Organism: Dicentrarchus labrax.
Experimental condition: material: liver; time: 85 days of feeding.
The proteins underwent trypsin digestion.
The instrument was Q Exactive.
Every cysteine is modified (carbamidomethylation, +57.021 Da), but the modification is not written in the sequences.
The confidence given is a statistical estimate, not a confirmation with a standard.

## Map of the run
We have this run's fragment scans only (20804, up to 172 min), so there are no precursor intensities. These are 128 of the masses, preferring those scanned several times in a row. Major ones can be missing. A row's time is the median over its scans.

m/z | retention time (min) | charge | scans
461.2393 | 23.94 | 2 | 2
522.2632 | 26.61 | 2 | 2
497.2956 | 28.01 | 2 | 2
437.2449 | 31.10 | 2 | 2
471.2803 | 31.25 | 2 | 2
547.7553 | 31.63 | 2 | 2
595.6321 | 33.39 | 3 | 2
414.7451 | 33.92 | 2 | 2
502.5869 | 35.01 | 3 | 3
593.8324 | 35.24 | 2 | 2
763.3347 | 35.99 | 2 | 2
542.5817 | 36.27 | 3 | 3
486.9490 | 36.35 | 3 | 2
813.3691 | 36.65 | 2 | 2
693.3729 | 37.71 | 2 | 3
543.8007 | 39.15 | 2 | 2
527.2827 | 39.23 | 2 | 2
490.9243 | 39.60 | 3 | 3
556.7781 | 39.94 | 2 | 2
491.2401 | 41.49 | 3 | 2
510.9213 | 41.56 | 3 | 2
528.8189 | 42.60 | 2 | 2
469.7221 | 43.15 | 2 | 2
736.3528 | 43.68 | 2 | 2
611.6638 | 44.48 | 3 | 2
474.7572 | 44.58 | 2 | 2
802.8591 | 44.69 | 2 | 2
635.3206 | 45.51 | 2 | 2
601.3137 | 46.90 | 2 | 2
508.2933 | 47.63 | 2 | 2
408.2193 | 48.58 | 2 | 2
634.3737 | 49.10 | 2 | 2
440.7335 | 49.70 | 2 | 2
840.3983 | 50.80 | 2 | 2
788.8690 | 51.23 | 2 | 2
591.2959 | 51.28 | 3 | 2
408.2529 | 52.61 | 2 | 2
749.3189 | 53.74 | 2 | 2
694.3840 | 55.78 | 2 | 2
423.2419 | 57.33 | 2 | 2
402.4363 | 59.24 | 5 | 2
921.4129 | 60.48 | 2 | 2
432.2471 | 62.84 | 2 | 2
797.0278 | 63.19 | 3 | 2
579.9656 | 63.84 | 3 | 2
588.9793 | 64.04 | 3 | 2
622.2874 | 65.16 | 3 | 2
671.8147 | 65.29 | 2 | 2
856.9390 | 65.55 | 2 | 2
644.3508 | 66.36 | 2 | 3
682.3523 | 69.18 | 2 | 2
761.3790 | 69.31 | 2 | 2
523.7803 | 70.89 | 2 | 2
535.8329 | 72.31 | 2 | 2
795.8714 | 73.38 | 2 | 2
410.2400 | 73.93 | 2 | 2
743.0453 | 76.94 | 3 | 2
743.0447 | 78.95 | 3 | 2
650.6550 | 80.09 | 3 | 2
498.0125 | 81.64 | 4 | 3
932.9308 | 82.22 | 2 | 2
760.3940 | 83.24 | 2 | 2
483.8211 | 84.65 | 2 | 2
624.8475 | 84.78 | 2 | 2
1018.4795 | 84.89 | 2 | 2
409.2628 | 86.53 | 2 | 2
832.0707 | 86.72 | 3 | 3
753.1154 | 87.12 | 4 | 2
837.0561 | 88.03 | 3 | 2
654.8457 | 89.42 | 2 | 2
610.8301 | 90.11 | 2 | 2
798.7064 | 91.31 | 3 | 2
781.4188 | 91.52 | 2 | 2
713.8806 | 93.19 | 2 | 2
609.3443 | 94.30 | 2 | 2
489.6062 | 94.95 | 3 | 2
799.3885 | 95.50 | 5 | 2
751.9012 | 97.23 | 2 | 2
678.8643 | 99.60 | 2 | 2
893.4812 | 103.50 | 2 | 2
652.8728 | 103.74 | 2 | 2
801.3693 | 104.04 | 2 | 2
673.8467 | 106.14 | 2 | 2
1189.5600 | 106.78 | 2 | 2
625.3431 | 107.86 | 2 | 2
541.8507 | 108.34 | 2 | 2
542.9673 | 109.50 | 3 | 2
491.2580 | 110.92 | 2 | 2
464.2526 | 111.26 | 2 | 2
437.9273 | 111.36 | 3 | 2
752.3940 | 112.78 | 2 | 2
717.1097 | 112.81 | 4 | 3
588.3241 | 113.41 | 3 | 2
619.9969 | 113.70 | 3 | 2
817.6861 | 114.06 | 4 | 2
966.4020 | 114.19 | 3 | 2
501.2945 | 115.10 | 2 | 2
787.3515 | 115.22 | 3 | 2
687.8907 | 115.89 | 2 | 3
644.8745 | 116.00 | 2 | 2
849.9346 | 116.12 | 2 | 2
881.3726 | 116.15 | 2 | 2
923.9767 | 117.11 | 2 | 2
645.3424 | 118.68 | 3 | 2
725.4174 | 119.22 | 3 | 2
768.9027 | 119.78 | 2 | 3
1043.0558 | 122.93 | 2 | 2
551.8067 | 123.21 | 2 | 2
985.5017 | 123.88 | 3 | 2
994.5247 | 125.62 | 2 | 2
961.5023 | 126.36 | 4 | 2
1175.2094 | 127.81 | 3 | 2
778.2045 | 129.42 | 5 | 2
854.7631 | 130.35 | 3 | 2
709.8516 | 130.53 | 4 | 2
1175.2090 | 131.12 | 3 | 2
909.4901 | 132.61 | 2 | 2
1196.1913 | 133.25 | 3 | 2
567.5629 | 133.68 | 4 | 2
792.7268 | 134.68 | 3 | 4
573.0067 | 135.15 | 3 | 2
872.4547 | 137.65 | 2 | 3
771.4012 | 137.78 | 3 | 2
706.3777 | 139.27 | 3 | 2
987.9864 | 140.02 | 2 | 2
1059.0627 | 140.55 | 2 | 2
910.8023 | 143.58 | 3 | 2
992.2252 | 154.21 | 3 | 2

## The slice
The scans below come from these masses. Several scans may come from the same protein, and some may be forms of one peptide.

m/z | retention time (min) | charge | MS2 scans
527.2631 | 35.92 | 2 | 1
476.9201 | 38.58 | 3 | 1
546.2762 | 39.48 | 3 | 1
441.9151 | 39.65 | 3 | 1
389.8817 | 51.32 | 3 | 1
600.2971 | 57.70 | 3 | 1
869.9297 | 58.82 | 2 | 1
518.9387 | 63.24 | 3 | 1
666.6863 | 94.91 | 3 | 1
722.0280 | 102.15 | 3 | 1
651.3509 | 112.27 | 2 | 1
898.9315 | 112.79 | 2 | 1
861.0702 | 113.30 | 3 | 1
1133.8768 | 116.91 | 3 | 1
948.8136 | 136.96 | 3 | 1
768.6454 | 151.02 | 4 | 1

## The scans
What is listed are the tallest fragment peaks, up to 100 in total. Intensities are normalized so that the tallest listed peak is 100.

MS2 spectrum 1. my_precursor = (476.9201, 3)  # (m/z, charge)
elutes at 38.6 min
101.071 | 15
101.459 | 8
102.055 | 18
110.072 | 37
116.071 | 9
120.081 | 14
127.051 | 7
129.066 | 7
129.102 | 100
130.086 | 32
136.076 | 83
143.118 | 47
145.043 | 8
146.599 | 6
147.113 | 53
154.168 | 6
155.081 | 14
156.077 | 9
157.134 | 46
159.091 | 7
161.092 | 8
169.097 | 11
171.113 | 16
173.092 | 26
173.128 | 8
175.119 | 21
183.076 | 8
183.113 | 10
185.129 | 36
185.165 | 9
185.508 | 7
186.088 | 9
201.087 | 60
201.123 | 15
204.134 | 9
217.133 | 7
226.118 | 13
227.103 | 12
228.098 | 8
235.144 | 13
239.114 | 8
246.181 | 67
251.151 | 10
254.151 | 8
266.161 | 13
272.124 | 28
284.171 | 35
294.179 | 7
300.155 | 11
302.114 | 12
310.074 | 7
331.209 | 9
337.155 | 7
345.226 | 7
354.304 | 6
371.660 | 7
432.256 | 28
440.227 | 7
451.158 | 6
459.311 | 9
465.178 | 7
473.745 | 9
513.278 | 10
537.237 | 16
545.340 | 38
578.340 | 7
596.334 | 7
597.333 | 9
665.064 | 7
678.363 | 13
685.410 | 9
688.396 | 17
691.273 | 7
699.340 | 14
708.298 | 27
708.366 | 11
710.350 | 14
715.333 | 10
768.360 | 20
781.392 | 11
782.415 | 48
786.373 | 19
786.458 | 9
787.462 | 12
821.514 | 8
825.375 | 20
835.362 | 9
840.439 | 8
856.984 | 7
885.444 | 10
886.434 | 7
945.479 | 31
Top candidate: LAEAVYGQAEIHK (98%)
Source protein: G3BP stress granule assembly factor 2a (g3bp2a, A0A8C4F6K2)
Fragment assignments: 101.071 [imm(Q)], 102.055 [imm(E)], 110.072 [imm(H)], 129.102 [y_1-H2O], 130.086 [y_1-NH3], 136.076 [imm(Y)], 147.113 [y_1], 157.134 [a_2], 185.129 [b_2], 266.161 [y_2-H2O], 272.124 [int(AEA)], 284.171 [y_2], 300.155 [int(EAV)], 597.333 [y_5], 708.366 [y_6-NH3], 782.415 [y_7], 885.444 [b_9-H2O], 886.434 [b_9-NH3], 945.479 [y_8]
Likely interfering peptide: IRQDADSVITVGR, charge 3, m/z 477.26; its peaks: 175.119 [y_1], 331.209 [y_3], 432.256 [y_4], 513.278 [b_4], 545.340 [y_5], 699.340 [b_6], 786.373 [b_7]

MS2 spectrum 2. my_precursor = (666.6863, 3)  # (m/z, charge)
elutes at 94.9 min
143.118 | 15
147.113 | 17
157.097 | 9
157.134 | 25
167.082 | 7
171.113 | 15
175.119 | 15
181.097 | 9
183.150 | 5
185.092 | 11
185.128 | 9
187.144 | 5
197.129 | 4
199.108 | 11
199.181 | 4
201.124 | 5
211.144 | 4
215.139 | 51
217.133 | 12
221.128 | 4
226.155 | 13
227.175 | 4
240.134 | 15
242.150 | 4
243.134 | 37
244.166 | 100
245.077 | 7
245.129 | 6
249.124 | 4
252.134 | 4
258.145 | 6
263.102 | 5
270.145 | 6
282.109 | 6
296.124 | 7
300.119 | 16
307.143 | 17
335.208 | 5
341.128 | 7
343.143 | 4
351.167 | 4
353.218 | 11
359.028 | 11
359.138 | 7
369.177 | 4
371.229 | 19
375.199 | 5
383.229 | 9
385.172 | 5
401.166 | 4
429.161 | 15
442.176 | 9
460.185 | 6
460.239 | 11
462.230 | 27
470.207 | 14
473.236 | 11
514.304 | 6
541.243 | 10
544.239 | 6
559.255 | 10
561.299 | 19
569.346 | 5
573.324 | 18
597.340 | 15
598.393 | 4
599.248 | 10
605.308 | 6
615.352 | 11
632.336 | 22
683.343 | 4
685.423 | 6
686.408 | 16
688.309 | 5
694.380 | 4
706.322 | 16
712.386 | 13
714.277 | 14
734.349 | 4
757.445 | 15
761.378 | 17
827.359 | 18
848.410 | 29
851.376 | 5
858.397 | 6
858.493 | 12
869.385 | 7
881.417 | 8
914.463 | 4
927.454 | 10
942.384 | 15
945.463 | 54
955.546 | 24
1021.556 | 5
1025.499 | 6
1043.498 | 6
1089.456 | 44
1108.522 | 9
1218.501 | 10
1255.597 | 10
Top candidate: EKLPFPSDEPTALITDPK (99%)
Source protein: Glutathione peroxidase (A0A8P4G275)
Fragment assignments: 147.113 [y_1], 226.155 [y_2-H2O], 240.134 [b_2-H2O], 244.166 [y_2], 252.134 [int(PTA-H2O)], 258.145 [b_2], 270.145 [int(PTA)], 282.109 [int(PSD-H2O)], 300.119 [int(PSD)], 353.218 [b_3-H2O], 371.229 [b_3], 383.229 [int(PTAL)], 429.161 [int(PSDE)], 460.239 [y_4], 544.239 [int(PFPSD)], 573.324 [y_5], 597.340 [b_5-H2O], 615.352 [b_5], 683.343 [y_13-H2O 2+], 686.408 [y_6], 757.445 [y_7], 858.493 [y_8], 914.463 [b_8], 955.546 [y_9], 1025.499 [b_9-H2O], 1043.498 [b_9]

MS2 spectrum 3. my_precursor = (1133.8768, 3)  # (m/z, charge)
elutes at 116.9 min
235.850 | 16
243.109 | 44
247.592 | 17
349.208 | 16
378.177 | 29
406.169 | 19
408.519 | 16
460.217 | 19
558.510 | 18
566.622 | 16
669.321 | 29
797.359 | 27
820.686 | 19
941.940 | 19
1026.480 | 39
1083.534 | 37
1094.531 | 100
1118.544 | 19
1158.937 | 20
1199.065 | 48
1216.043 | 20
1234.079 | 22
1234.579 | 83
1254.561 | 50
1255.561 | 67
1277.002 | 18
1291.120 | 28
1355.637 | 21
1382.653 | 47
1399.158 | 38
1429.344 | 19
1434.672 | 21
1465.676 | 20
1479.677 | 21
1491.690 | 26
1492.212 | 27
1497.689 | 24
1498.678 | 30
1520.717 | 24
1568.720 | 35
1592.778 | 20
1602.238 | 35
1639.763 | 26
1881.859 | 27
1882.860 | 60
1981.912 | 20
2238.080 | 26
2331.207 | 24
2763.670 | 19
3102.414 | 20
Top candidate: VVYGGGASEIACALAVNQAADKCPSLEQYAMR (90%)
Source protein: T-complex protein 1 subunit epsilon (A0A8C4HYI5)
Fragment assignments: 243.109 [int(GGGA)], 797.359 [y_6], 1026.480 [y_18 2+], 1094.531 [y_9], 1118.544 [y_20 2+], 1234.079 [y_22 2+], 1254.561 [y_10], 1255.561 [y_10 iso1], 1382.653 [y_11], 1479.677 [y_12-H2O], 1497.689 [y_12], 1568.720 [y_13], 1639.763 [y_14], 1881.859 [y_16]

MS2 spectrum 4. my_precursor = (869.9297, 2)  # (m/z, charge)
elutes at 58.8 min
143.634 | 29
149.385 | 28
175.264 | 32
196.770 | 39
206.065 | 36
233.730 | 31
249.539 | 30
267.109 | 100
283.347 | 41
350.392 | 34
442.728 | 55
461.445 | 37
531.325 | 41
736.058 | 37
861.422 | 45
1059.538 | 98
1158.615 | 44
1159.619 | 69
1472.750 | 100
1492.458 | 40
Top candidate: HEWQVNGLEDLKDR (90%)
Source protein: Cofilin 1 (cfl1, A0A8C4HUB3)
Fragment assignments: 267.109 [b_2], 531.325 [y_4], 861.422 [p-NH3 2+], 1059.538 [y_9], 1158.615 [y_10], 1472.750 [y_12]

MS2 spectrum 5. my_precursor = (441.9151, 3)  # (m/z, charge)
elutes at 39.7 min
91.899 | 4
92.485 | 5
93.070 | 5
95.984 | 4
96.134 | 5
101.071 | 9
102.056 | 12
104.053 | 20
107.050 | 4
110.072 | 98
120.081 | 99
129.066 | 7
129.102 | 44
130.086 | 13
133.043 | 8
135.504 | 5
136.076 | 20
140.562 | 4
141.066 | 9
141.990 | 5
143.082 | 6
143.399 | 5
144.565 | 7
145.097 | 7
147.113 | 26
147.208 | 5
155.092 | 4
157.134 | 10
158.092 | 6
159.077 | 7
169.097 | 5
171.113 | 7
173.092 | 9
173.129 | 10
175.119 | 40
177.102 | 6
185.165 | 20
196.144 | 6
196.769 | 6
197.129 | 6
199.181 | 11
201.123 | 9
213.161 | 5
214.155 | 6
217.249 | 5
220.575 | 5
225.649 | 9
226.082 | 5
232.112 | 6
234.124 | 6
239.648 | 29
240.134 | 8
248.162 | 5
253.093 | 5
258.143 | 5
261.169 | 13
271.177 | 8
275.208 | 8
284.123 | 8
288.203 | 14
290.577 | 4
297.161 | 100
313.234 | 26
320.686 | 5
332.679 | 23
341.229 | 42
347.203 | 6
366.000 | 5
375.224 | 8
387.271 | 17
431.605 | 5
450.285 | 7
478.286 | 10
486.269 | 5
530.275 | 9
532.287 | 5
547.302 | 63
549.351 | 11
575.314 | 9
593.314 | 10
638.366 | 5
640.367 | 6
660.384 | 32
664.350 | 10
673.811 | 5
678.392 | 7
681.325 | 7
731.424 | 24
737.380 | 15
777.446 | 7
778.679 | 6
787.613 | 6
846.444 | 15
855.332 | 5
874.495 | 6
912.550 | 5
Top candidate: RALHDALCVIR (99%)
Source protein: T-complex protein 1 subunit epsilon (A0A8C4HYI5)
Fragment assignments: 110.072 [imm(H)], 133.043 [imm(C(cam))], 158.092 [y_1-NH3], 175.119 [y_1], 185.165 [int(VI-CO)], 213.161 [int(VI)], 239.648 [b_4 2+], 253.093 [int(HD)], 271.177 [y_2-NH3], 288.203 [y_2], 297.161 [b_5 2+], 313.234 [a_3], 332.679 [b_6 2+], 341.229 [b_3], 387.271 [y_3], 478.286 [b_4], 530.275 [y_4-NH3], 547.302 [y_4], 575.314 [b_10 2+], 593.314 [b_5], 660.384 [y_5], 664.350 [b_6], 731.424 [y_6], 777.446 [b_7], 846.444 [y_7]

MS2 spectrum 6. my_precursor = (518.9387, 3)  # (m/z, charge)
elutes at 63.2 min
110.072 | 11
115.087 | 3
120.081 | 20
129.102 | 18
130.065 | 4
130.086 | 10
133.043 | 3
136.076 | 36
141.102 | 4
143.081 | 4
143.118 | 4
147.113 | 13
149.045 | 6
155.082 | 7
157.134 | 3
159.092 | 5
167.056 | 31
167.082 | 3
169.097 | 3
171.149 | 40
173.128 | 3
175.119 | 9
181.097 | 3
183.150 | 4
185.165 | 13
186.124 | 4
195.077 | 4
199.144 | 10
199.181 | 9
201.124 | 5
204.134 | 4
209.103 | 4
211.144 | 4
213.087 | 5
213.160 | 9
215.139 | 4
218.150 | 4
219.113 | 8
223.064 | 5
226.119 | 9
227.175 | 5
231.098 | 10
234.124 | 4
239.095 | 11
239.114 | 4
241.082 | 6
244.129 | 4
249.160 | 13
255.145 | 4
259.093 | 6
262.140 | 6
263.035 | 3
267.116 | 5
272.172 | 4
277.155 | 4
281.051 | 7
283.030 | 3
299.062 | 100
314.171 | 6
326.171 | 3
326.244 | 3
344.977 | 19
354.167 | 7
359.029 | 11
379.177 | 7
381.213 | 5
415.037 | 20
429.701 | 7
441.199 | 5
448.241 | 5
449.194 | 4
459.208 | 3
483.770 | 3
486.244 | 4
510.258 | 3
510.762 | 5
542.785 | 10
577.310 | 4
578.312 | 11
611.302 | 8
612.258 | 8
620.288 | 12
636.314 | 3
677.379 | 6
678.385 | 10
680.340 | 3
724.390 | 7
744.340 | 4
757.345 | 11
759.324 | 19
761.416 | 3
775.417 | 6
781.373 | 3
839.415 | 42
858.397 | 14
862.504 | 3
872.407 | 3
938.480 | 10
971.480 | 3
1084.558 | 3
Top candidate: EELVLLTHGDSVDK (99%)
Source protein: GMP synthase [glutamine-hydrolyzing] (gmps, A0A8C4DA96)
Fragment assignments: 110.072 [imm(H)], 129.102 [y_1-H2O], 130.086 [y_1-NH3], 147.113 [y_1], 231.098 [a_2], 241.082 [b_2-H2O], 244.129 [y_2-H2O], 259.093 [b_2], 262.140 [y_2], 354.167 [b_3-H2O], 379.177 [y_7 2+], 429.701 [y_8 2+], 448.241 [y_4], 486.244 [y_9 2+], 542.785 [y_10 2+], 620.288 [y_6], 757.345 [y_7], 858.397 [y_8], 971.480 [y_9], 1084.558 [y_10]

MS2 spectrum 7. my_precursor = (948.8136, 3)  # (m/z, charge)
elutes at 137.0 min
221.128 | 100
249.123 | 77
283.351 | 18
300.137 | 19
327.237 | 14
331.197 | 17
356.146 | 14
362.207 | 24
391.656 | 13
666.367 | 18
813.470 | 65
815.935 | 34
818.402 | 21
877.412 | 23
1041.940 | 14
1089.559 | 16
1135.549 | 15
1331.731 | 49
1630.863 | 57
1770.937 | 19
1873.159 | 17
Top candidate: TFITSDFMTGIPAMPGNHIPEEVVLK (60%); or other (40%)
Source protein: GMP synthase [glutamine-hydrolyzing] (gmps, A0A8C4DA96), if the peptide is right
Fragment assignments: 221.128 [a_2], 249.123 [b_2], 300.137 [int(PAM)], 356.146 [int(PEE)], 362.207 [b_3], 666.367 [y_12 2+], 813.470 [y_7], 815.935 [y_15 2+], 1331.731 [y_12], 1630.863 [y_15]

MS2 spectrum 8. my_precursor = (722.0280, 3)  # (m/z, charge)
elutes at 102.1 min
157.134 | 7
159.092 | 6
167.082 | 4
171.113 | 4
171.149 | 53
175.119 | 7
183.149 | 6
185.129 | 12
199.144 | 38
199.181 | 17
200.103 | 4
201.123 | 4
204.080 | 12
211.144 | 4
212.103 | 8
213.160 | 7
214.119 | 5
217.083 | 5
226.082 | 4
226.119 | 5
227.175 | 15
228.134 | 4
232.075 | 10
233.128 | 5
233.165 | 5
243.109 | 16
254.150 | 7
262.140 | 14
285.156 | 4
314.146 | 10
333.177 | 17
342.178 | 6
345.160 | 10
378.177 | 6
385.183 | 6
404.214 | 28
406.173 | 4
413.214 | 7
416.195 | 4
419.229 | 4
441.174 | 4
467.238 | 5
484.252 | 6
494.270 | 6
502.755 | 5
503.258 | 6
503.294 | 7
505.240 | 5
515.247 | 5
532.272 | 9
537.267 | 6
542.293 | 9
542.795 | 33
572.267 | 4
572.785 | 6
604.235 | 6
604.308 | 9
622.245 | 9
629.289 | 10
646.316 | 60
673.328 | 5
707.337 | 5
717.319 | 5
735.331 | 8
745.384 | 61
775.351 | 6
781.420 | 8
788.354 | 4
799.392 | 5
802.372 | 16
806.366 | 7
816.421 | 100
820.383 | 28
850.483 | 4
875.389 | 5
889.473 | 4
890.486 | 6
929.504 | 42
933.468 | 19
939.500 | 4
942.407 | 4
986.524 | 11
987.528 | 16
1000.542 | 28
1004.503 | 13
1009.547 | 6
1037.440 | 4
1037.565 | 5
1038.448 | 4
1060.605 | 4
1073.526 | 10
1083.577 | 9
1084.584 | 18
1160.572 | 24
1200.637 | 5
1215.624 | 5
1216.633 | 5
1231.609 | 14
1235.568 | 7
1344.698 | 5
Against scan 3, the neutral mass is about 1235.55 Da lighter. Moved by the same mass: scan 3's y_12 to 262.140 (y_2 here), y_13 to 333.177 (y_3 here), y_14 to 404.214 (y_4 here), y_16 to 646.316 (y_6 here).
Top candidate: VVYGGGASEIACALAVNQAADK (99%)
Source protein: T-complex protein 1 subunit epsilon (A0A8C4HYI5)
Fragment assignments: 157.134 [int(IA-CO)], 171.113 [int(AV)], 171.149 [a_2], 185.129 [int(IA)], 199.144 [b_2], 200.103 [int(QA)], 204.080 [int(AC-CO)], 214.119 [int(VN)], 217.083 [int(SE)], 232.075 [int(AC)], 243.109 [int(NQ)], 262.140 [y_2], 285.156 [int(AVN)], 314.146 [int(NQA)], 333.177 [y_3], 342.178 [int(VNQ)], 345.160 [int(IAC)], 385.183 [int(NQAA)], 404.214 [y_4], 413.214 [int(AVNQ)], 416.195 [int(IACA)], 419.229 [b_4], 515.247 [y_5-NH3], 532.272 [y_5], 604.308 [b_7], 629.289 [y_6-NH3], 646.316 [y_6], 673.328 [b_8-H2O], 745.384 [y_7], 799.392 [y_8-NH3], 802.372 [b_9-H2O], 816.421 [y_8], 820.383 [b_9], 929.504 [y_9], 933.468 [b_10], 1000.542 [y_10], 1004.503 [b_11], 1160.572 [y_11], 1231.609 [y_12], 1235.568 [b_13], 1344.698 [y_13]
Likely interfering peptide: IIMPPSALDQLSR, charge 2, m/z 720.90; its peaks: 175.119 [y_1], 227.175 [b_2], 503.294 [y_4], 889.473 [y_8], 986.524 [y_9], 1083.577 [y_10]

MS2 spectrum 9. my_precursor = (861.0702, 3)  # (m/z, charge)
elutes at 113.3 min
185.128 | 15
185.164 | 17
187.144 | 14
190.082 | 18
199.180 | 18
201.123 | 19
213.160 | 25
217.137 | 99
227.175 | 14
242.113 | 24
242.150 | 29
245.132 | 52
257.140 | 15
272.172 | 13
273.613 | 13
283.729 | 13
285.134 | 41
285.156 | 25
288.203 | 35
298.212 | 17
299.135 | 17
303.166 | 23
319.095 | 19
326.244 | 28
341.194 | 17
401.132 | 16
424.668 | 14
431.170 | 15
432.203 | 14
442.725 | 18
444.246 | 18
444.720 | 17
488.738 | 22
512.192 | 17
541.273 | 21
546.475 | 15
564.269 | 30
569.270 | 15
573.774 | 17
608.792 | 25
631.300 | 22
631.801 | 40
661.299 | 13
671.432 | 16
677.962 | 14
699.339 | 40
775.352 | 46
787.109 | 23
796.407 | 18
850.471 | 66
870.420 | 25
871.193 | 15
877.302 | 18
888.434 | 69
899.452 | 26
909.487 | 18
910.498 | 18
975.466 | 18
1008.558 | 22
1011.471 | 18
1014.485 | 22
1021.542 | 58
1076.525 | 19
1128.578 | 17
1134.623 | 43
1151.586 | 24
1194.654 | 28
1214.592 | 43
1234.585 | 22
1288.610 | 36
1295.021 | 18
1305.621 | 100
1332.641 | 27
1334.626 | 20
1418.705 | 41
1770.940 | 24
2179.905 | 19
Top candidate: LMISDSELSDEFSLDTVGSHGDVK (90%)
Source protein: Vacuolar protein sorting 13 homolog A (vps13a, A0A8P4KI59)
Fragment assignments: 217.137 [a_2], 245.132 [b_2], 699.339 [y_7], 899.452 [y_9], 1011.471 [y_19 2+], 1014.485 [y_10], 1214.592 [y_12], 1234.585 [y_23 2+]

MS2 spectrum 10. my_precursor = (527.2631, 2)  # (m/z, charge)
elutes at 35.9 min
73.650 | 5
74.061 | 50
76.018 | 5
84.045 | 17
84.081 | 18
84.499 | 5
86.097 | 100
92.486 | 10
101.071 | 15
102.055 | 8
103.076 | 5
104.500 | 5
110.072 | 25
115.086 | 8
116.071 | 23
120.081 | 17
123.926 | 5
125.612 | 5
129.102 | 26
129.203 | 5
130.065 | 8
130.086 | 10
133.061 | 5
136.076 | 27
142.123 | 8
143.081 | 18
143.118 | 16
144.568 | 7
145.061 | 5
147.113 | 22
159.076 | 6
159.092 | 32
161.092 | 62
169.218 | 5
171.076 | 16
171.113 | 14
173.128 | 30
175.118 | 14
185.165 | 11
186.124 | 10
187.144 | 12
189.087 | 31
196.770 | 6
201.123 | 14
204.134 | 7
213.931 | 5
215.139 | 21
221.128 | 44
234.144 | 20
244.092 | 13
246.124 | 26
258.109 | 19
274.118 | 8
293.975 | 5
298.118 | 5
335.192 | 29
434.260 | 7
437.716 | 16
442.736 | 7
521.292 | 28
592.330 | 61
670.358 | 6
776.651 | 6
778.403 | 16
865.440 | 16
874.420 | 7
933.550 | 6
Top candidate: TSSWASVTSK (99%)
Source protein: G3BP stress granule assembly factor 2a (g3bp2a, A0A8C4F6K2)
Fragment assignments: 74.061 [a_1], 84.081 [imm(K-NH3)], 129.102 [y_1-H2O], 130.086 [y_1-NH3], 147.113 [y_1], 159.092 [imm(W)], 161.092 [a_2], 171.076 [b_2-H2O], 189.087 [b_2], 234.144 [y_2], 258.109 [b_3-H2O], 335.192 [y_3], 434.260 [y_4], 521.292 [y_5], 592.330 [y_6], 778.403 [y_7], 865.440 [y_8]

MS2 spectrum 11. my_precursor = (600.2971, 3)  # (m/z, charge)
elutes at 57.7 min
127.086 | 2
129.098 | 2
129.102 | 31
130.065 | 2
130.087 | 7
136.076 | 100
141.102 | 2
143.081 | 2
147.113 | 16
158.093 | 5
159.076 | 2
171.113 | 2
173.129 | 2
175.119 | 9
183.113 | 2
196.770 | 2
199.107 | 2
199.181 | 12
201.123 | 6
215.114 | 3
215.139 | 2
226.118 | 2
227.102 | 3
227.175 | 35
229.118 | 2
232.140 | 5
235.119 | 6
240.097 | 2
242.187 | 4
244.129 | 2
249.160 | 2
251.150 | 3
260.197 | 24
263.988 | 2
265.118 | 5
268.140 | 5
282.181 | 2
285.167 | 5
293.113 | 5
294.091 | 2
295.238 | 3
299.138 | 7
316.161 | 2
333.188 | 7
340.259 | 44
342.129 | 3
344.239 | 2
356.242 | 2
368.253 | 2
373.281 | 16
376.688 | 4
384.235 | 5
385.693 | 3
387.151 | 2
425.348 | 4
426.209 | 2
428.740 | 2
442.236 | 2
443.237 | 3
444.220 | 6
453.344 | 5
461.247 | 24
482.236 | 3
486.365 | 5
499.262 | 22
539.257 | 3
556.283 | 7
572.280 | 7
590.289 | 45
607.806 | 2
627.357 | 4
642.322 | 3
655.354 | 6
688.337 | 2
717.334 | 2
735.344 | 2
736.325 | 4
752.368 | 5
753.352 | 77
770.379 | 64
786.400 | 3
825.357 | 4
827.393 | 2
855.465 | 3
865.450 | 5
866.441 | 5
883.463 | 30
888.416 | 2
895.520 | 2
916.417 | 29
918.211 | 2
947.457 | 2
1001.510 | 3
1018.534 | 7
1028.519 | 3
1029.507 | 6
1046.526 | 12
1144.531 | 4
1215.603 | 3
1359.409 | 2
Top candidate: QRVN[+0.9840]GVDLYYEQTGR (99%)
Source protein: AB hydrolase-1 domain-containing protein (bphl, A0A8P4G775)
Fragment assignments: 136.076 [imm(Y)], 158.093 [y_1-NH3], 159.076 [int(TG)], 175.119 [y_1], 201.123 [int(DL-CO)], 215.114 [y_2-NH3], 229.118 [int(DL)], 232.140 [y_2], 265.118 [int(YE-CO)], 268.140 [b_2-NH3], 285.167 [b_2], 293.113 [int(YE)], 316.161 [y_3-NH3], 333.188 [y_3], 356.242 [a_3], 376.688 [b_7-H2O 2+], 384.235 [b_3], 385.693 [b_7 2+], 387.151 [int(N[+0.9840]GVD)], 442.236 [b_8 2+], 443.237 [y_4-H2O], 444.220 [y_4-NH3], 461.247 [y_4], 482.236 [b_4-NH3], 499.262 [b_4], 539.257 [b_5-NH3], 556.283 [b_5], 572.280 [y_5-H2O], 590.289 [y_5], 627.357 [a_6], 655.354 [b_6], 735.344 [y_6-H2O], 736.325 [y_6-NH3], 752.368 [b_7-H2O], 753.352 [y_6], 770.379 [b_7], 827.393 [y_14-NH3 2+], 855.465 [a_8], 865.450 [b_8-H2O], 866.441 [b_8-NH3], 883.463 [b_8], 916.417 [y_7], 1018.534 [a_9], 1028.519 [b_9-H2O], 1029.507 [y_8], 1046.526 [b_9], 1144.531 [y_9]

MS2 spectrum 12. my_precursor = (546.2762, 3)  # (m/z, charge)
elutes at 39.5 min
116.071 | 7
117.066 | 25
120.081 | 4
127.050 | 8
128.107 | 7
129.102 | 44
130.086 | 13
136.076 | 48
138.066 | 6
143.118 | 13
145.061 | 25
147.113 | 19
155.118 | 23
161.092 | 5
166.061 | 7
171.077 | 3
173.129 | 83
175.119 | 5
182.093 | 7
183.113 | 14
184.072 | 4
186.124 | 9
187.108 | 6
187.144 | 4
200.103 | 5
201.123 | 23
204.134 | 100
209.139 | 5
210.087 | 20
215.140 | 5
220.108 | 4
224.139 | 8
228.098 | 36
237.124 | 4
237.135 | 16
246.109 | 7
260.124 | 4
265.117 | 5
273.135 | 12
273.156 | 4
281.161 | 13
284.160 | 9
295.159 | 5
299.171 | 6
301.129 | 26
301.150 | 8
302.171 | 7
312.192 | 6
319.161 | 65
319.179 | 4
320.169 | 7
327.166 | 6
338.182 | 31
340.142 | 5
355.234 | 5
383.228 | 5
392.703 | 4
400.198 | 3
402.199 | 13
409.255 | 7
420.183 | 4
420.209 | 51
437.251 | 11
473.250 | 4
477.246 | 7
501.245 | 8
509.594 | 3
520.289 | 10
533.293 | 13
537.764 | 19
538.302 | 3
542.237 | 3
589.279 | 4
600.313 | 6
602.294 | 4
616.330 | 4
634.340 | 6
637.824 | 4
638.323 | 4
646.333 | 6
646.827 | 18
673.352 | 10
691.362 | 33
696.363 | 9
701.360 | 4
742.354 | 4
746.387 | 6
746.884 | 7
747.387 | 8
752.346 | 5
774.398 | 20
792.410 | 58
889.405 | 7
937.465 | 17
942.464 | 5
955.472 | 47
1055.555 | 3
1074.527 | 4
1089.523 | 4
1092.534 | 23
Top candidate: unidentified

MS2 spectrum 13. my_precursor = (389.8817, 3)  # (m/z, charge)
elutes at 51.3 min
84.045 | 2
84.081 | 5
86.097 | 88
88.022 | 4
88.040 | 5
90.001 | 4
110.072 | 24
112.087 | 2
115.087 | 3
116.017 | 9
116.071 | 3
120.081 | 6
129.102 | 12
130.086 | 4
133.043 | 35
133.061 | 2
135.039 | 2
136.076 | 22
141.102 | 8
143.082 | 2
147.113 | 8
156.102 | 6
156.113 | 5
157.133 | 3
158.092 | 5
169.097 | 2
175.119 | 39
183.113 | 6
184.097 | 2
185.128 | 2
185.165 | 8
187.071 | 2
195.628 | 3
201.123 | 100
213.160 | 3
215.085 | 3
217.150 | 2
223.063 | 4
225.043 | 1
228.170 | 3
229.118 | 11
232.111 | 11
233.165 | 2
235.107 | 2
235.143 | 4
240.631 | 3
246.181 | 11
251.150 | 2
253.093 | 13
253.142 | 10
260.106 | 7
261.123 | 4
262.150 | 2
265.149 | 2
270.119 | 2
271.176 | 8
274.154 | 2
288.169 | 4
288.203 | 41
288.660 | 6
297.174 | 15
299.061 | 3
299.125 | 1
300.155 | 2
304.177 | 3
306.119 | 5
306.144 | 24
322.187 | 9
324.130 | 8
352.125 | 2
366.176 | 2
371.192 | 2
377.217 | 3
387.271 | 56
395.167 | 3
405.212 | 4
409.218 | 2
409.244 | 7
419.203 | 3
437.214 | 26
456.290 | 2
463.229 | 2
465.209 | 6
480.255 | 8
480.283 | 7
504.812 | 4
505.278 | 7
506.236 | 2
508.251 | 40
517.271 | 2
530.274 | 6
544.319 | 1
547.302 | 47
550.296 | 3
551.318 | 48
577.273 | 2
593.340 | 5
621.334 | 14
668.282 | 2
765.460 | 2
Relative to scan 5, the neutral mass is about 156.10 Da lighter. The peaks in common include scan 5's y_1, y_2, y_3 and y_4. Shifted by that mass: scan 5's b_3 to 185.128 (b_2 here), b_4 to 322.187 (b_3 here), b_5 to 437.214 (b_4 here), b_6 to 508.251 (b_5 here), b_7 to 621.334 (b_6 here).
Top candidate: ALHDALCVIR (99%)
Source protein: T-complex protein 1 subunit epsilon (A0A8C4HYI5)
Fragment assignments: 86.097 [imm(L/I)], 88.040 [imm(D)], 110.072 [imm(H)], 112.087 [imm(R-NH3)], 133.043 [imm(C(cam))], 157.133 [a_2], 158.092 [y_1-NH3], 175.119 [y_1], 185.128 [b_2], 185.165 [int(VI-CO)], 187.071 [int(DA)], 213.160 [int(VI)], 232.111 [int(CV-CO)], 251.150 [int(LH)], 253.093 [int(HD)], 260.106 [int(CV)], 271.176 [y_2-NH3], 274.154 [y_4 2+], 288.203 [y_2], 300.155 [int(DAL)], 304.177 [b_3-H2O], 322.187 [b_3], 324.130 [int(HDA)], 366.176 [int(LHD)], 387.271 [y_3], 409.218 [a_4], 419.203 [b_4-H2O], 437.214 [b_4], 480.255 [a_5], 508.251 [b_5], 530.274 [y_4-NH3], 547.302 [y_4], 593.340 [a_6], 621.334 [b_6]

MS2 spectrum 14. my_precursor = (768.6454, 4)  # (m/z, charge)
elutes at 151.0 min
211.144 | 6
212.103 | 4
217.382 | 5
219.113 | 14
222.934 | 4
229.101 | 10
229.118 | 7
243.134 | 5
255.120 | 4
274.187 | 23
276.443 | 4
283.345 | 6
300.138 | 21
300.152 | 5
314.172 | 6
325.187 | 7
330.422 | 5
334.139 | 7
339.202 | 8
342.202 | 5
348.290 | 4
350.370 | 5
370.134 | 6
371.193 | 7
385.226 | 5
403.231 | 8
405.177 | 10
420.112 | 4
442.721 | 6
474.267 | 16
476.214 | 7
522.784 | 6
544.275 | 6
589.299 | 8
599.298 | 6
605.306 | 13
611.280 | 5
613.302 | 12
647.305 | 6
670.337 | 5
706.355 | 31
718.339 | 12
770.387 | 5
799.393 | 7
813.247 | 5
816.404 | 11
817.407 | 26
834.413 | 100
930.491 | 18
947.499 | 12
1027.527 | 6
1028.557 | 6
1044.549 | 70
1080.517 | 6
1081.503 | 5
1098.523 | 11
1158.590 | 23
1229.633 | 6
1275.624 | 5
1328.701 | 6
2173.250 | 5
Top candidate: AFADALEVIPMALAENSGLNPIQTMAEVR (99%)
Source protein: T-complex protein 1 subunit epsilon (A0A8C4HYI5)
Fragment assignments: 211.144 [int(IP)], 212.103 [int(NP)], 219.113 [b_2], 229.101 [int(PM)], 229.118 [int(EV)], 243.134 [int(LE)], 274.187 [y_2], 300.138 [int(PMA)], 314.172 [int(ALE)], 325.187 [int(LNP)], 334.139 [int(FAD)], 339.202 [int(PIQ)], 342.202 [int(LEV)], 371.193 [int(ADAL)], 403.231 [y_3], 405.177 [b_4], 474.267 [y_4], 476.214 [b_5], 522.784 [y_9 2+], 589.299 [b_6], 605.306 [y_5], 613.302 [int(PMALAE)], 706.355 [y_6], 718.339 [b_7], 799.393 [b_8-H2O], 816.404 [y_7-H2O], 817.407 [b_8], 834.413 [y_7], 930.491 [b_9], 947.499 [y_8], 1044.549 [y_9], 1158.590 [b_11], 1229.633 [b_12], 1328.701 [y_12]

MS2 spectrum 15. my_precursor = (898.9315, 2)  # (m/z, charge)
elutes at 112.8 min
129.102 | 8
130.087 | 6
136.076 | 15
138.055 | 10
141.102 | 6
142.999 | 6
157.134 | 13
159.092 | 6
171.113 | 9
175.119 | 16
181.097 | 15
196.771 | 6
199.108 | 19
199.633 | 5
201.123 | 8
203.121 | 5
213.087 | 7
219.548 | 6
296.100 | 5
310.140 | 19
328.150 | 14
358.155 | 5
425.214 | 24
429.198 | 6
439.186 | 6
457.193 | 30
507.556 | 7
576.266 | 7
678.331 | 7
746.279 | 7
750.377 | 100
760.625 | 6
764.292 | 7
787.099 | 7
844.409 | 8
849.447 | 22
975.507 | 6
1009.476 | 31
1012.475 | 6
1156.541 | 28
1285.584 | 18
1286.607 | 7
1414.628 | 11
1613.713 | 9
Top candidate: ALPTEEFCVPLDSYR (99%)
Source protein: Vacuolar protein sorting 13 homolog A (vps13a, A0A8P4KI59)
Fragment assignments: 136.076 [imm(Y)], 157.134 [a_2], 171.113 [int(PT-CO)], 175.119 [y_1], 181.097 [int(PT-H2O)], 199.108 [int(PT)], 310.140 [int(PTE-H2O)], 328.150 [int(PTE)], 425.214 [y_3], 457.193 [int(PTEE)], 576.266 [int(PLDSY)], 750.377 [y_6], 764.292 [int(PTEEFC)], 849.447 [y_7], 1009.476 [y_8], 1156.541 [y_9], 1285.584 [y_10], 1414.628 [y_11]

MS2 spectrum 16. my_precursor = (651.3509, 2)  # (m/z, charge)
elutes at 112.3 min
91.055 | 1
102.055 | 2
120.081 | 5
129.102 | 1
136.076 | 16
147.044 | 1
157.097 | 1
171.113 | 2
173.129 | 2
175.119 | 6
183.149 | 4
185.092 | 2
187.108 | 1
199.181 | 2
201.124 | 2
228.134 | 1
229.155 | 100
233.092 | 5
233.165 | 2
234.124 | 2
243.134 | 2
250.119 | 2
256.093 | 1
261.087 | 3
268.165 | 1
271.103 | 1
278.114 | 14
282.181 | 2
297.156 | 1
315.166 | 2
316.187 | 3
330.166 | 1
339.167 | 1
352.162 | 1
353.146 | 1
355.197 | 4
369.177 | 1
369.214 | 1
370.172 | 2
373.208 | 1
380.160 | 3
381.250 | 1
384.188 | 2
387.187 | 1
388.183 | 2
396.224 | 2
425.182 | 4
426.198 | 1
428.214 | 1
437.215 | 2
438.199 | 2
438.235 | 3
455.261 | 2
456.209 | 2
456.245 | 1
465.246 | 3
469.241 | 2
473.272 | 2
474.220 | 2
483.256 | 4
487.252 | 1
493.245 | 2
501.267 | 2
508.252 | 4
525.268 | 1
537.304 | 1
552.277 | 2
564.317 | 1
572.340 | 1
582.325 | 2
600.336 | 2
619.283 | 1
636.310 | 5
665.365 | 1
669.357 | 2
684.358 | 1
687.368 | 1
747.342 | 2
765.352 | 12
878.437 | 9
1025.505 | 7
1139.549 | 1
Top candidate: LGGSSVVSLEGSPI (99%)
Source protein: Cofilin 1 (cfl1, A0A8C4HUB3)
Fragment assignments: 102.055 [imm(E)], 157.097 [int(SP-CO)], 171.113 [b_2], 173.129 [int(SL-CO)], 185.092 [int(SP)], 187.108 [int(SV)], 201.124 [int(SL)], 228.134 [b_3], 229.155 [y_2], 243.134 [int(LE)], 297.156 [b_4-H2O], 315.166 [b_4], 316.187 [y_3], 330.166 [int(SLE)], 355.197 [y_4-H2O], 373.208 [y_4], 384.188 [b_5-H2O], 387.187 [int(SLEG)], 473.272 [a_6], 483.256 [b_6-H2O], 501.267 [b_6], 572.340 [a_7], 582.325 [b_7-H2O], 600.336 [b_7], 669.357 [b_8-H2O], 684.358 [y_7-H2O], 687.368 [b_8]

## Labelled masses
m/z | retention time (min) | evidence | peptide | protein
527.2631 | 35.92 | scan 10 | TSSWASVTSK | g3bp2a
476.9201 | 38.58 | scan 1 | LAEAVYGQAEIHK | g3bp2a
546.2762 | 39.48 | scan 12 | unknown | -
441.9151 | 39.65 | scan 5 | RALHDALCVIR | T-complex protein 1 subunit epsilon (A0A8C4HYI5)
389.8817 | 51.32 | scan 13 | ALHDALCVIR | T-complex protein 1 subunit epsilon (A0A8C4HYI5)
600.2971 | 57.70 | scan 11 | QRVN[+0.9840]GVDLYYEQTGR | bphl
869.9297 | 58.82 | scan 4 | HEWQVNGLEDLKDR | cfl1
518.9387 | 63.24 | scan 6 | EELVLLTHGDSVDK | gmps
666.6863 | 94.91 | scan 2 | EKLPFPSDEPTALITDPK | Glutathione peroxidase (A0A8P4G275)
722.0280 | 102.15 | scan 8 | VVYGGGASEIACALAVNQAADK | T-complex protein 1 subunit epsilon (A0A8C4HYI5)
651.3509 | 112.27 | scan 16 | LGGSSVVSLEGSPI | cfl1
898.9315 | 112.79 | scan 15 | ALPTEEFCVPLDSYR | vps13a
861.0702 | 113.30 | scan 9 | LMISDSELSDEFSLDTVGSHGDVK | vps13a
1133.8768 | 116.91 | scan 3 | VVYGGGASEIACALAVNQAADKCPSLEQYAMR | T-complex protein 1 subunit epsilon (A0A8C4HYI5)
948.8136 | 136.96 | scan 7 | TFITSDFMTGIPAMPGNHIPEEVVLK (uncertain) | gmps, if the peptide is right
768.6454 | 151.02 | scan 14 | AFADALEVIPMALAENSGLNPIQTMAEVR | T-complex protein 1 subunit epsilon (A0A8C4HYI5)

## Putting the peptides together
- Scans 1 and 10: 2 peptides of G3BP stress granule assembly factor 2a (g3bp2a, A0A8C4F6K2). These scans cover residues 74-86 and 267-276 of its 511 residues.
- Scans 3, 5, 8, 13 and 14: 5 peptides of T-complex protein 1 subunit epsilon (A0A8C4HYI5). These scans cover residues 426-436 and 444-504 of its 567 residues.
- Scans 4 and 16: 2 peptides of Cofilin 1 (cfl1, A0A8C4HUB3). These scans cover residues 138-151 and 158-171 of its 171 residues.
- Scans 9 and 15: 2 peptides of Vacuolar protein sorting 13 homolog A (vps13a, A0A8P4KI59). These scans cover residues 2070-2084 and 2333-2356 of its 3185 residues.